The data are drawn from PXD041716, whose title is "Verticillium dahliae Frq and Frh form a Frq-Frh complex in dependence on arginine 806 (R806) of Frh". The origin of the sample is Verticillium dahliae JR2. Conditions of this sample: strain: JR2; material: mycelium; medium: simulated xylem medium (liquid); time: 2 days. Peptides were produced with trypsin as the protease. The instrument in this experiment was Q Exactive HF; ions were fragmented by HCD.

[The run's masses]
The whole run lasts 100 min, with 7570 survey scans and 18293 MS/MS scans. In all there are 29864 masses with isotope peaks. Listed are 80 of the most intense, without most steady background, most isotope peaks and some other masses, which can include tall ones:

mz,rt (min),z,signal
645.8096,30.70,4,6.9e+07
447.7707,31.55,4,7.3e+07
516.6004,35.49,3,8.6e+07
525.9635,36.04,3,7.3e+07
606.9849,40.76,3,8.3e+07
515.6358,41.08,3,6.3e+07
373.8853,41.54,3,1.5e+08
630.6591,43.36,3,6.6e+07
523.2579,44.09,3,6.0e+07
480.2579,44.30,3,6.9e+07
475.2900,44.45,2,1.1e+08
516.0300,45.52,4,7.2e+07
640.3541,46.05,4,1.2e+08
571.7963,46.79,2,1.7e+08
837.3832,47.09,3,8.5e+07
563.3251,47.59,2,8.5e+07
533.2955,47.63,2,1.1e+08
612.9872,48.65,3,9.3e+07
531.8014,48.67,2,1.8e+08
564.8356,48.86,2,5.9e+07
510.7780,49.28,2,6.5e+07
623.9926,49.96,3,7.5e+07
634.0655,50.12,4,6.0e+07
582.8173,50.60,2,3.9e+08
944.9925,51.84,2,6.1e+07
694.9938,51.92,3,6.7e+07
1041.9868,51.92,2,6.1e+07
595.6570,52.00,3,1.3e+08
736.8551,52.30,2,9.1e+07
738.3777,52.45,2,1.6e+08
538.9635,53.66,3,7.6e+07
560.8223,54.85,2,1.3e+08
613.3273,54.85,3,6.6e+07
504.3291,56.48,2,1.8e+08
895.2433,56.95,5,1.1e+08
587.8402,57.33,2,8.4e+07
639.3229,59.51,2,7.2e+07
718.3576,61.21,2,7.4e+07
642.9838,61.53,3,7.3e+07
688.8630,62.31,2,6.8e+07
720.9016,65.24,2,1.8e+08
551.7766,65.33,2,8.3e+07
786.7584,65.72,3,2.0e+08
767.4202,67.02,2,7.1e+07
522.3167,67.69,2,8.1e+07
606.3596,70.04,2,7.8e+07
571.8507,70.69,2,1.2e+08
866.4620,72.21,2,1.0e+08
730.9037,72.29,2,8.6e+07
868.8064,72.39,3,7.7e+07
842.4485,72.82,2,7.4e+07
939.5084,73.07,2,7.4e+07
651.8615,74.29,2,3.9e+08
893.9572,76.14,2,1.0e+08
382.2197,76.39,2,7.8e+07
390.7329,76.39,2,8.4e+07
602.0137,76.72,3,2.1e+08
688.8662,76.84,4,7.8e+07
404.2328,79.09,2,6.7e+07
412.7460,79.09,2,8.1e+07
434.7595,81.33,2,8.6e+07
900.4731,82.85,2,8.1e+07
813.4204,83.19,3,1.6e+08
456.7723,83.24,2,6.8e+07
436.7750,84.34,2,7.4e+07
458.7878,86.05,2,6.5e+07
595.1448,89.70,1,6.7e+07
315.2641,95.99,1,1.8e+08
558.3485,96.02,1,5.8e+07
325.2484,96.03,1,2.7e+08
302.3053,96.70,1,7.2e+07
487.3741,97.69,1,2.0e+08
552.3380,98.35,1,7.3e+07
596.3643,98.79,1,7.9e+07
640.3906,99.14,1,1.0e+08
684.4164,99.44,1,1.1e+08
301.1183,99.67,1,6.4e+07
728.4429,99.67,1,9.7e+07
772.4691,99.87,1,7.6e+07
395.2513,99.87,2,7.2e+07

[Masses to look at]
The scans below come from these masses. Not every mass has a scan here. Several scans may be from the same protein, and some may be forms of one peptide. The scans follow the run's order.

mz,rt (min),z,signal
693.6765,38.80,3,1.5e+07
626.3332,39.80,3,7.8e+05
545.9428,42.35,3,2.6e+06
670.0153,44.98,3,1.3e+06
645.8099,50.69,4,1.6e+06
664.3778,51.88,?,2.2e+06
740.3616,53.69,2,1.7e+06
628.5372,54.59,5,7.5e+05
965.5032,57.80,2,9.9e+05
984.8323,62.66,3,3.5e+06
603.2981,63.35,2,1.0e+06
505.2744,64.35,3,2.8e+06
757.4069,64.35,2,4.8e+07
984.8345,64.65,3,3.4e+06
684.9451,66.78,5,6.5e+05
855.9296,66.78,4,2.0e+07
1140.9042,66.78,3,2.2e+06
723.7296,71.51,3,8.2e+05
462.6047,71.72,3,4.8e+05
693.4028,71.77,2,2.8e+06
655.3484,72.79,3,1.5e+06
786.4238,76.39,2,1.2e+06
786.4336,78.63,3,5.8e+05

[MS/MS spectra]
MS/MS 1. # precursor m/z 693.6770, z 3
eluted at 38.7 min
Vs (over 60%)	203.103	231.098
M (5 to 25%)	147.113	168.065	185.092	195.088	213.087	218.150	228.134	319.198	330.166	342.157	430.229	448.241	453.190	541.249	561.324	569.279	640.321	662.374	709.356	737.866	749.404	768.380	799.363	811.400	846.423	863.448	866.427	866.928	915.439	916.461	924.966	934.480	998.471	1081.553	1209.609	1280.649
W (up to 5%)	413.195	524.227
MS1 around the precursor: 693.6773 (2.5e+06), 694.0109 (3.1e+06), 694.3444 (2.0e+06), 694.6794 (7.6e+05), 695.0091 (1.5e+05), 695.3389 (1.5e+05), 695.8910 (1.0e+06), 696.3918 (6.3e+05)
Identified fragments:
* 147.113 = y1
* 218.150 = y2
* 319.198 = y3
* 448.241 = y4
* 561.324 = y5
* 662.374 = y6
* 749.404 = y7
* 863.448 = y8
* 934.480 = y9
* 1081.553 = y10
* 1209.609 = y12
* 1280.649 = y13
* 709.356 = y14^2
* 737.866 = y15^2
* 811.400 = y16^2
* 924.966 = y18^2
* 231.098 = b2
* 330.166 = b3
* 998.471 = b10
* 430.229 = y4-18
* 846.423 = y8-17
* 866.427 = y17-18^2
* 213.087 = b2-18
* 203.103 = a2
* 195.088 = internal GH
* 228.134 = internal VQ
* 342.157 = internal FGH
* 413.195 = internal FGHA
* 866.928 = y17-18^2 iso1
Sequence: TEVQFGHAGAFANSTLETAK [high, 99%]
Source protein: ATP citrate synthase (BJF96_g365, A0A2J8D2Y1)

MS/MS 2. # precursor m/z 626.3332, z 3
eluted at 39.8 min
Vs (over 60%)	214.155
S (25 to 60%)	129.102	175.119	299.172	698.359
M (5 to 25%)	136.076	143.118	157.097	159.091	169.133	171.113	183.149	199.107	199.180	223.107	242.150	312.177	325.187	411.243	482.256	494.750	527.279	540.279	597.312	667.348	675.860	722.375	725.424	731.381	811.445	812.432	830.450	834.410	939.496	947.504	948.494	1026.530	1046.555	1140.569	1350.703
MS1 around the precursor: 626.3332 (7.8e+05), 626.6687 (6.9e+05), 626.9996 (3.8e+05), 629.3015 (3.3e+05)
Identified fragments:
* 175.119 = y1
* 312.177 = y2
* 411.243 = y3
* 540.279 = y4
* 597.312 = y5
* 698.359 = y6
* 811.445 = y7
* 939.496 = y8
* 1026.530 = y9
* 1140.569 = y10
* 1350.703 = y12
* 675.860 = y12^2
* 242.150 = b2
* 299.172 = b3
* 527.279 = b5
* 667.348 = y12-17^2
* 731.381 = y13-18^2
* 214.155 = a2
* 129.102 = internal GV-28
* 143.118 = internal LG-28
* 157.097 = internal GV
* 171.113 = internal LG
* 325.187 = internal PIN
Sequence: [+57.0215]-ALGVEPINSQITGEVHR [medium, 70%]
Source protein: D-lactate dehydratase (BJF96_g186, A0A2J8DST8), if the peptide is right

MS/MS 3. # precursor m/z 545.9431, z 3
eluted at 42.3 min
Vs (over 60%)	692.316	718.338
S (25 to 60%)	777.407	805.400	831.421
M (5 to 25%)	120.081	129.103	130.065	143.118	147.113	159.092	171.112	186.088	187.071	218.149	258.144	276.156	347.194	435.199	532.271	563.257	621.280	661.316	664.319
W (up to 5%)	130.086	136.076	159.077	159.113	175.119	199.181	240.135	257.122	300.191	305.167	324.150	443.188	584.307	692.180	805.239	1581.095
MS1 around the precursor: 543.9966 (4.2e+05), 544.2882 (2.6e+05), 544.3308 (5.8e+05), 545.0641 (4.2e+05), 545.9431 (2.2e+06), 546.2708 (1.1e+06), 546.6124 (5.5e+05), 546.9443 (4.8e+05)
Identified fragments:
* 147.113 = y1
* 276.156 = y2
* 347.194 = y3
* 532.271 = y5
* 661.316 = y6
* 718.338 = y7
* 831.421 = y8
* 435.199 = b3
* 621.280 = b4
* 692.316 = b5
* 805.400 = b6
* 129.103 = y1-18
* 130.086 = y1-17
* 258.144 = y2-18
* 664.319 = a5
* 777.407 = a6
* 143.118 = internal LG-28
* 159.077 = internal GE-28
* 171.112 = internal LG
* 186.088 = internal GQ
* 187.071 = internal GE
* 136.076 = Imm-Y
* 159.092 = Imm-W
Sequence: RYDWAILGEGQAEK [high, 99%]
Source protein: ferroxidase (BJF96_g3960, A0AA45AMS2)

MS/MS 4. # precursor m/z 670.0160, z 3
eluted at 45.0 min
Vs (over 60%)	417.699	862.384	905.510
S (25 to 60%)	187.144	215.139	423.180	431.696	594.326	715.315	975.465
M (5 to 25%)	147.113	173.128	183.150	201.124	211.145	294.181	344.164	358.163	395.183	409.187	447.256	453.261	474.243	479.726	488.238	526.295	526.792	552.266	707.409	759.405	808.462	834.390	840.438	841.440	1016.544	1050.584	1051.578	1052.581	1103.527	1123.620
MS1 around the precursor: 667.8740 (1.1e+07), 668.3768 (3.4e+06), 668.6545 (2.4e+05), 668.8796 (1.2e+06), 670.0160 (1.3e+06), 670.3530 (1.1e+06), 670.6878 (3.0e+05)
Identified fragments:
* 147.113 = y1
* 447.256 = y4
* 594.326 = y5
* 707.409 = y6
* 808.462 = y7
* 905.510 = y8
* 453.261 = y8^2
* 715.315 = b6
* 358.163 = b6^2
* 862.384 = b7
* 431.696 = b7^2
* 975.465 = b8
* 488.238 = b8^2
* 1103.527 = b9
* 552.266 = b9^2
* 1016.544 = y9-17
* 423.180 = b7-17^2
* 479.726 = b8-17^2
* 834.390 = a7
* 187.144 = internal TI-28
* 215.139 = internal TI
Sequence: [+57.0215]-HGDKGYFIQPTIFSNVK [low, 45%]; HGDK[+57.0215]GYFIQPTIFSNVK [very low, 15%]; H[+57.0215]GDKGYFIQPTIFSNVK [very low, 10%]
Source protein: Aldehyde dehydrogenase (BJF96_g7982, A0A2J8BVM0), if the peptide is right

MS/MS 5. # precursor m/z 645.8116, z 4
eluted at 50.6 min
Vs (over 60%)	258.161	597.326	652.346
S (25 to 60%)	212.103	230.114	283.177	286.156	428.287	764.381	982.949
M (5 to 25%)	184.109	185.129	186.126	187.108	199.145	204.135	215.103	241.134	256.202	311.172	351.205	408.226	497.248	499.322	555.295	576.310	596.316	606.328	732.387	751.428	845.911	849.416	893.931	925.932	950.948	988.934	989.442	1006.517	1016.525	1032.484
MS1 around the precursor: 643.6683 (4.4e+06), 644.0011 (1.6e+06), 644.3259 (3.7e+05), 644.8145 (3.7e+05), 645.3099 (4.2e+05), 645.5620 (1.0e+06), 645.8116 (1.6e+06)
Identified fragments:
* 351.205 = y3
* 408.226 = y4
* 555.295 = y5
* 652.346 = y6
* 1016.525 = y9
* 764.381 = y13^2
* 845.911 = y14^2
* 925.932 = y15^2
* 982.949 = y16^2
* 1032.484 = y17^2
* 230.114 = b3
* 732.387 = y13-64^2
* 893.931 = y15-64^2
* 950.948 = y16-64^2
* 212.103 = b3-18
* 311.172 = b4-18
* 497.248 = b5-18
* 596.316 = b6-18
* 258.161 = internal VW-28
* 286.156 = internal VW
Sequence: AGTVWVNC[+57.0215]YNM[+15.9949]LHHQVPFGGFK with an M+2 precursor [high, 98%]
Source protein: Aldehyde dehydrogenase (BJF96_g7982, A0A2J8BVM0)

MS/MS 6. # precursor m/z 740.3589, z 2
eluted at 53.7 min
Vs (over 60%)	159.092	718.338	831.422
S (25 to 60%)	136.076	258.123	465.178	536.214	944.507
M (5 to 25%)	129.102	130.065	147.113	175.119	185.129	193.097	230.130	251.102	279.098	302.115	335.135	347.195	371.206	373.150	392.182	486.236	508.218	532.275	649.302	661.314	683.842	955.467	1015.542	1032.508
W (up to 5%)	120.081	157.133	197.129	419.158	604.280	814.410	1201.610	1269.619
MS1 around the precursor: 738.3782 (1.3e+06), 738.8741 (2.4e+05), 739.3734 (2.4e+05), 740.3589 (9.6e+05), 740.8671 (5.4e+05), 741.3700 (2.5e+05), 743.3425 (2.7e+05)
Against scan 3, this peptide measures about 156.10 Da lighter. Shared peaks include scan 3's y1, y3, y5, y6, y7 and y8. Moved by the same mass: that scan's b3 to 279.098 (b2 here), b4 to 465.178 (b3 here), b5 to 536.214 (b4 here), b6 to 649.302 (b5 here).
Identified fragments:
* 147.113 = y1
* 347.195 = y3
* 532.275 = y5
* 661.314 = y6
* 718.338 = y7
* 831.422 = y8
* 944.507 = y9
* 1015.542 = y10
* 279.098 = b2
* 465.178 = b3
* 536.214 = b4
* 649.302 = b5
* 129.102 = y1-18
* 251.102 = a2
* 508.218 = a4
* 157.133 = internal AI-28
* 185.129 = internal AI
* 230.130 = internal WA-28
* 258.123 = internal WA
* 302.115 = internal DW
* 371.206 = internal WAI
* 373.150 = internal DWA
* 486.236 = internal DWAI
* 136.076 = Imm-Y
* 159.092 = Imm-W
Sequence: YDWAILGEGQAEK [high, 99%]
Source protein: ferroxidase (BJF96_g3960, A0AA45AMS2)

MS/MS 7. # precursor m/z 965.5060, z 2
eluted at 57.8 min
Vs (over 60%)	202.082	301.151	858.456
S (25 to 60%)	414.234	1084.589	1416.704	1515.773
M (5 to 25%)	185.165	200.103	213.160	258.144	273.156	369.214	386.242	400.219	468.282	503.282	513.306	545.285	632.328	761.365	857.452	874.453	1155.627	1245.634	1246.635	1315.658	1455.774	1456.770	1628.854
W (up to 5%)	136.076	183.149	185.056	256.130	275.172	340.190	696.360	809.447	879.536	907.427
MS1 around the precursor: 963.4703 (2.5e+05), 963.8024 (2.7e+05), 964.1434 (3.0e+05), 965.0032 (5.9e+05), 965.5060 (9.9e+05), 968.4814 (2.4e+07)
Identified fragments:
* 503.282 = y4
* 632.328 = y5
* 761.365 = y6
* 874.453 = y7
* 1084.589 = y9
* 1155.627 = y10
* 1315.658 = y11
* 1416.704 = y12
* 1515.773 = y13
* 1628.854 = y14
* 202.082 = b2
* 301.151 = b3
* 414.234 = b4
* 513.306 = b5
* 258.144 = y2-18
* 185.056 = b2-17
* 273.156 = a3
* 386.242 = a4
* 185.165 = internal VI-28
* 213.160 = internal VI
* 696.360 = internal PILEEN
Sequence: SNVIVTC[+57.0215]APILEENIEK with an M+1 precursor [high, 99%]
Source protein: Zinc metalloprotease (VDGE_09960, A0A444RYJ4)

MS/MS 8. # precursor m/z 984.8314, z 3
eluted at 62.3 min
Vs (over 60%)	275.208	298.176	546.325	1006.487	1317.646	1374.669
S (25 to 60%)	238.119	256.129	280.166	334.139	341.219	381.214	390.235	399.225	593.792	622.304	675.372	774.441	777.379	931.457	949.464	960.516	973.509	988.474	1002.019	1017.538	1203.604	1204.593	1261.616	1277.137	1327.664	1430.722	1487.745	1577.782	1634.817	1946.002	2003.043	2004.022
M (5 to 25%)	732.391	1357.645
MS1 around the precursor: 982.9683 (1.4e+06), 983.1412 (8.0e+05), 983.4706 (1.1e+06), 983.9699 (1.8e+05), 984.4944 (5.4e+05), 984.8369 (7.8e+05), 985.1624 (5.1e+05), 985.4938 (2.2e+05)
Identified fragments: -
Sequence: no confident match

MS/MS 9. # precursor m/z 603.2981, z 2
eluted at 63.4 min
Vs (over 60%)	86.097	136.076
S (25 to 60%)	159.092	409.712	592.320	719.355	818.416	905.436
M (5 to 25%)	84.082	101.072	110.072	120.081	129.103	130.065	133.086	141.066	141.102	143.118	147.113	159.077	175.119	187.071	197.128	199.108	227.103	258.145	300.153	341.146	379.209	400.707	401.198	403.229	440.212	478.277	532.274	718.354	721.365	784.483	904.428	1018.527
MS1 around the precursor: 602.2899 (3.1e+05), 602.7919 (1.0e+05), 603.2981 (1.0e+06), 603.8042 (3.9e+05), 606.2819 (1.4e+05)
Identified fragments:
* 175.119 = y1
* 379.209 = y3
* 478.277 = y4
* 592.320 = y5
* 721.365 = y6
* 818.416 = y7
* 409.712 = y7^2
* 400.707 = y7-18^2
* 401.198 = y7-17^2
* 197.128 = a2
* 199.108 = internal PE-28
* 227.103 = internal PE
* 341.146 = internal PEN
* 440.212 = internal PENV
* 86.097 = Imm-L/I
* 101.072 = Imm-Q
* 120.081 = Imm-F
* 136.076 = Imm-Y
Sequence: [-17.0265]-QLYPENVGFR [high, 99%]
Source protein: Zinc metalloprotease (VDGE_09960, A0A444RYJ4)

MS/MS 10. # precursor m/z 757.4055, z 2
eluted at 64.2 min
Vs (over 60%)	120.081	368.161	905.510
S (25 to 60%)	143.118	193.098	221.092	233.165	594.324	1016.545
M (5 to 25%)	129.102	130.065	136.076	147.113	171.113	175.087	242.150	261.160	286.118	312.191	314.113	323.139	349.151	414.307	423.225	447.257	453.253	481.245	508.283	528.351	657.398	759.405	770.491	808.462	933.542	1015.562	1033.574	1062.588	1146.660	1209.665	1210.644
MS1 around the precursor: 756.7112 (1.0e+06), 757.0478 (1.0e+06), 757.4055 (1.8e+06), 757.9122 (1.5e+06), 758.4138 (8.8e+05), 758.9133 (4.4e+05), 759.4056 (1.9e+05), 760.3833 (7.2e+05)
Identified fragments:
* 147.113 = y1
* 447.257 = y4
* 594.324 = y5
* 808.462 = y7
* 905.510 = y8
* 1033.574 = y9
* 1146.660 = y10
* 221.092 = b2
* 368.161 = b3
* 481.245 = b4
* 129.102 = y1-18
* 1015.562 = y9-18
* 1016.545 = y9-17
* 508.283 = y9-18^2
* 193.098 = a2
* 453.253 = a4
* 233.165 = internal FI-28
* 242.150 = internal IQ
* 261.160 = internal FI
* 312.191 = internal PTI
* 349.151 = internal FSN
* 120.081 = Imm-F
* 136.076 = Imm-Y
Sequence: GYFIQPTIFSNVK [high, 99%]
Source protein: Aldehyde dehydrogenase (BJF96_g7982, A0A2J8BVM0)

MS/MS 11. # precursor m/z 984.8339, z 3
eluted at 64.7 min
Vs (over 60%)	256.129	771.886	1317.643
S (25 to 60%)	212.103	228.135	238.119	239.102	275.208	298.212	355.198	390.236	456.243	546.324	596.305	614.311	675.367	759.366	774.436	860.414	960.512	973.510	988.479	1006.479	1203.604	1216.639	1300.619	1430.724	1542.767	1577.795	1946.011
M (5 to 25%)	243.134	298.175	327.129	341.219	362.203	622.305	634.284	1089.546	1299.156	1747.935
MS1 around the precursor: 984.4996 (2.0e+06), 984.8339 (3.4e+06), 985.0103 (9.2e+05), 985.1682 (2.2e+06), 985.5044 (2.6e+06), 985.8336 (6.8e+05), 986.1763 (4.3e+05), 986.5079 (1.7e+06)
Identified fragments: -
Sequence: unknown

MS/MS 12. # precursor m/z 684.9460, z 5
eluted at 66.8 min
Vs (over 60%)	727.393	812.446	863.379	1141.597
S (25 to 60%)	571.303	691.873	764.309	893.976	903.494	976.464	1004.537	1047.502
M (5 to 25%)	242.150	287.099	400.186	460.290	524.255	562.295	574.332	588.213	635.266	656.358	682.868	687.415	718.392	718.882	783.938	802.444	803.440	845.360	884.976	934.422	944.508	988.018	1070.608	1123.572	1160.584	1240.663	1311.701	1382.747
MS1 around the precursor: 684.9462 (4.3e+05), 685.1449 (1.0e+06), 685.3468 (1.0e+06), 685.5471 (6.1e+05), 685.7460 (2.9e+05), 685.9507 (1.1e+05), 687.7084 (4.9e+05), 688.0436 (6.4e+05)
Identified fragments:
* 460.290 = y4
* 574.332 = y5
* 687.415 = y6
* 802.444 = y7
* 903.494 = y8
* 1004.537 = y9
* 1141.597 = y10
* 571.303 = y10^2
* 1240.663 = y11
* 1311.701 = y12
* 656.358 = y12^2
* 1382.747 = y13
* 691.873 = y13^2
* 727.393 = y14^2
* 783.938 = y15^2
* 812.446 = y16^2
* 893.976 = y17^2
* 944.508 = y18^2
* 988.018 = y19^2
* 635.266 = b5
* 764.309 = b6
* 863.379 = b7
* 976.464 = b8
* 1047.502 = b9
* 524.255 = b9^2
* 1160.584 = b10
* 562.295 = y10-18^2
* 682.868 = y13-18^2
* 718.392 = y14-18^2
* 718.882 = y14-17^2
* 803.440 = y16-18^2
* 884.976 = y17-18^2
* 845.360 = b7-18
* 242.150 = internal ALG
* 287.099 = internal GND
* 400.186 = internal LGND
Sequence: FKDEDEVIALGNDSTYGLAAAVHTTDLNTAIR [high, 99%]
Source protein: Aldehyde dehydrogenase (BJF96_g7982, A0A2J8BVM0)

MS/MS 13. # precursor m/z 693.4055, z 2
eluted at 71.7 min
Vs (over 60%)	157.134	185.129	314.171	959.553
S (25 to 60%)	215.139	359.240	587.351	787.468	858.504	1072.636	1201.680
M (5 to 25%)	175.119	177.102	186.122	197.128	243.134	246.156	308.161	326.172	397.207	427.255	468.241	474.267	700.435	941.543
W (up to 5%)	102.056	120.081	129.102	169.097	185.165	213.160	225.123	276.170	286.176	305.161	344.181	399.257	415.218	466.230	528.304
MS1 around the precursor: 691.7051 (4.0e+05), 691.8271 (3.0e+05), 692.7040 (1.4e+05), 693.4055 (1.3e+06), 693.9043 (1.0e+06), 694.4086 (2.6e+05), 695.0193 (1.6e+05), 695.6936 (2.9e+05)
Identified fragments:
* 175.119 = y1
* 246.156 = y2
* 359.240 = y3
* 474.267 = y4
* 587.351 = y5
* 700.435 = y6
* 787.468 = y7
* 858.504 = y8
* 959.553 = y9
* 1072.636 = y10
* 1201.680 = y11
* 185.129 = b2
* 314.171 = b3
* 427.255 = b4
* 528.304 = b5
* 941.543 = y9-18
* 157.134 = a2
* 286.176 = a3
* 399.257 = a4
* 197.128 = internal IT-18
* 215.139 = internal IT
* 225.123 = internal IE-18
* 243.134 = internal IE
* 326.172 = internal EIT-18
* 344.181 = internal EIT
* 415.218 = internal EITA
* 102.056 = Imm-E
Sequence: AIEITASLIDLAR [high, 99%]
Source protein: non-reducing end alpha-L-arabinofuranosidase (BJF96_g8232, A0A2J8BUM0)

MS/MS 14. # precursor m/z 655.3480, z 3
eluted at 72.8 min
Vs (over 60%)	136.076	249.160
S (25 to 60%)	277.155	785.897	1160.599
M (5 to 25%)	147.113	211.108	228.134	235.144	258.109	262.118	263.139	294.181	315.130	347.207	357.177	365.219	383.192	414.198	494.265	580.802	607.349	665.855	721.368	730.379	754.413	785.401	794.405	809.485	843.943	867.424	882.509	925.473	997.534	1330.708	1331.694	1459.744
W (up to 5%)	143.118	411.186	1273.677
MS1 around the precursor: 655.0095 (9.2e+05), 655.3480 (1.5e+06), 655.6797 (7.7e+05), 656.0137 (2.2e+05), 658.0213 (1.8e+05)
Identified fragments:
* 147.113 = y1
* 294.181 = y2
* 365.219 = y3
* 494.265 = y4
* 607.349 = y5
* 754.413 = y6
* 882.509 = y7
* 997.534 = y8
* 1160.599 = y9
* 580.802 = y9^2
* 1273.677 = y10
* 1330.708 = y11
* 665.855 = y11^2
* 1459.744 = y12
* 730.379 = y12^2
* 794.405 = y13^2
* 843.943 = y14^2
* 925.473 = y15^2
* 277.155 = b2
* 347.207 = y3-18
* 721.368 = y12-18^2
* 785.401 = y13-18^2
* 785.897 = y13-17^2
* 249.160 = a2
* 228.134 = internal VQ
* 235.144 = internal YV-28
* 258.109 = internal QE
* 263.139 = internal YV
* 315.130 = internal QEG
* 357.177 = internal VQE
* 414.198 = internal VQEG
* 136.076 = Imm-Y
Sequence: IYVQEGIYDKFLEAFK with an M+1 precursor [high, 99%]
Source protein: Aldehyde dehydrogenase (BJF96_g7982, A0A2J8BVM0)

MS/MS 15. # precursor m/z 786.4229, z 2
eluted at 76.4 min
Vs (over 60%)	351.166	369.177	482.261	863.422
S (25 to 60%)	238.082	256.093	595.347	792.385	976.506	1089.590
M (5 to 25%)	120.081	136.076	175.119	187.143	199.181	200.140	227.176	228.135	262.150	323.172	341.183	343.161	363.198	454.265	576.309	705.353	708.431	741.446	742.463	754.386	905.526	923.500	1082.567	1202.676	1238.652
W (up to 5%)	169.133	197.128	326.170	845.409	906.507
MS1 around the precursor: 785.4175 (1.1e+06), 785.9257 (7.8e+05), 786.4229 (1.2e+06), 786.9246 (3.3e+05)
Identified fragments:
* 228.135 = b2
* 343.161 = b3
* 200.140 = a2
Sequence: NLDLLAAVESLDNGK [low, 60%]
Source protein: Aldehyde dehydrogenase (BJF96_g7982, A0A2J8BVM0), if the peptide is right

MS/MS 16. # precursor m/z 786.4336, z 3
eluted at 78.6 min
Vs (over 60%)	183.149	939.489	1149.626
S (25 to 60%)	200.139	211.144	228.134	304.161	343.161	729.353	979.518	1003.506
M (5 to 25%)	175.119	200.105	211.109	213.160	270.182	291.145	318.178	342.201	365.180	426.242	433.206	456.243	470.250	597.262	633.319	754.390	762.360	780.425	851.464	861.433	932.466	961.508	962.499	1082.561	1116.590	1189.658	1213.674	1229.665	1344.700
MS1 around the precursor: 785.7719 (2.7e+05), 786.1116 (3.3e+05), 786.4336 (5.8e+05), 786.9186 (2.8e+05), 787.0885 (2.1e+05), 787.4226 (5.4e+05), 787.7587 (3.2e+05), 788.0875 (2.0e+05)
Identified fragments:
* 318.178 = y3
* 433.206 = y4
* 633.319 = y6
* 762.360 = y7
* 861.433 = y8
* 932.466 = y9
* 1003.506 = y10
* 1116.590 = y11
* 1229.665 = y12
* 1344.700 = y13
Sequence: LAELVEKNLDLLAAVESLDNGK with an M+3 precursor [medium, 80%]; LAELVEKN[+0.9840]LDLLAAVESLDNGK with an M+2 precursor [very low, 10%]
Source protein: Aldehyde dehydrogenase (BJF96_g7982, A0A2J8BVM0)

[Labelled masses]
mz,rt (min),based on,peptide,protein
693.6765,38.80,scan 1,TEVQFGHAGAFANSTLETAK,ATP citrate synthase (A0A2J8D2Y1)
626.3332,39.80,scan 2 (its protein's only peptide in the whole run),[+57.0215]-ALGVEPINSQITGEVHR (uncertain),"D-lactate dehydratase (A0A2J8DST8), if the peptide is right (rests on one peptide)"
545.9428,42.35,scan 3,RYDWAILGEGQAEK,ferroxidase (A0AA45AMS2)
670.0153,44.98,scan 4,[+57.0215]-HGDKGYFIQPTIFSNVK (only a guess),"Aldehyde dehydrogenase (A0A2J8BVM0), if the peptide is right"
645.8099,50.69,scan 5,AGTVWVNC[+57.0215]YNM[+15.9949]LHHQVPFGGFK with an M+2 precursor,Aldehyde dehydrogenase (A0A2J8BVM0)
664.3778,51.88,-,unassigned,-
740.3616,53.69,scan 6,YDWAILGEGQAEK,ferroxidase (A0AA45AMS2)
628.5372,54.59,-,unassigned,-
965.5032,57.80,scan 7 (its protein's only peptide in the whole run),SNVIVTC[+57.0215]APILEENIEK with an M+1 precursor,Zinc metalloprotease (A0A444RYJ4) (rests on one peptide)
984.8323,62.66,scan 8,unassigned,-
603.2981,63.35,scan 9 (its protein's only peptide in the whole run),[-17.0265]-QLYPENVGFR,Zinc metalloprotease (A0A444RYJ4) (rests on one peptide)
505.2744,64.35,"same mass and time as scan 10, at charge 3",GYFIQPTIFSNVK,Aldehyde dehydrogenase (A0A2J8BVM0)
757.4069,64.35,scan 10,GYFIQPTIFSNVK,Aldehyde dehydrogenase (A0A2J8BVM0)
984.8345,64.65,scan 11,unassigned,-
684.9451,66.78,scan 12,FKDEDEVIALGNDSTYGLAAAVHTTDLNTAIR,Aldehyde dehydrogenase (A0A2J8BVM0)
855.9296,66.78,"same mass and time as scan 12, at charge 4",FKDEDEVIALGNDSTYGLAAAVHTTDLNTAIR,Aldehyde dehydrogenase (A0A2J8BVM0)
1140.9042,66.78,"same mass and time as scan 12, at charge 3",FKDEDEVIALGNDSTYGLAAAVHTTDLNTAIR,Aldehyde dehydrogenase (A0A2J8BVM0)
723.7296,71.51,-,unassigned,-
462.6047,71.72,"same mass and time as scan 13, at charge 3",AIEITASLIDLAR,non-reducing end alpha-L-arabinofuranosidase (A0A2J8BUM0)
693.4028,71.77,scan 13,AIEITASLIDLAR,non-reducing end alpha-L-arabinofuranosidase (A0A2J8BUM0)
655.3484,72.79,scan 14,IYVQEGIYDKFLEAFK with an M+1 precursor,Aldehyde dehydrogenase (A0A2J8BVM0)
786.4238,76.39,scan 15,NLDLLAAVESLDNGK (uncertain),"Aldehyde dehydrogenase (A0A2J8BVM0), if the peptide is right"
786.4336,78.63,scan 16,LAELVEKNLDLLAAVESLDNGK with an M+3 precursor (uncertain),Aldehyde dehydrogenase (A0A2J8BVM0)

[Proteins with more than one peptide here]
- Scans 3 and 6: 2 peptides of ferroxidase (BJF96_g3960, A0AA45AMS2). These scans cover residues 158-171 of its 209 residues.
- Scans 5, 10, 12, 14 and 16: 5 peptides of Aldehyde dehydrogenase (BJF96_g7982, A0A2J8BVM0). These scans cover residues 88-109, 304-319, 374-386, 406-437 and 444-465 of its 496 residues. Scans 4 and 15 may belong here too.
- Scans 7 and 9: 2 peptides of Zinc metalloprotease (VDGE_09960, A0A444RYJ4). These scans cover residues 222-231 and 1025-1041 of its 1095 residues.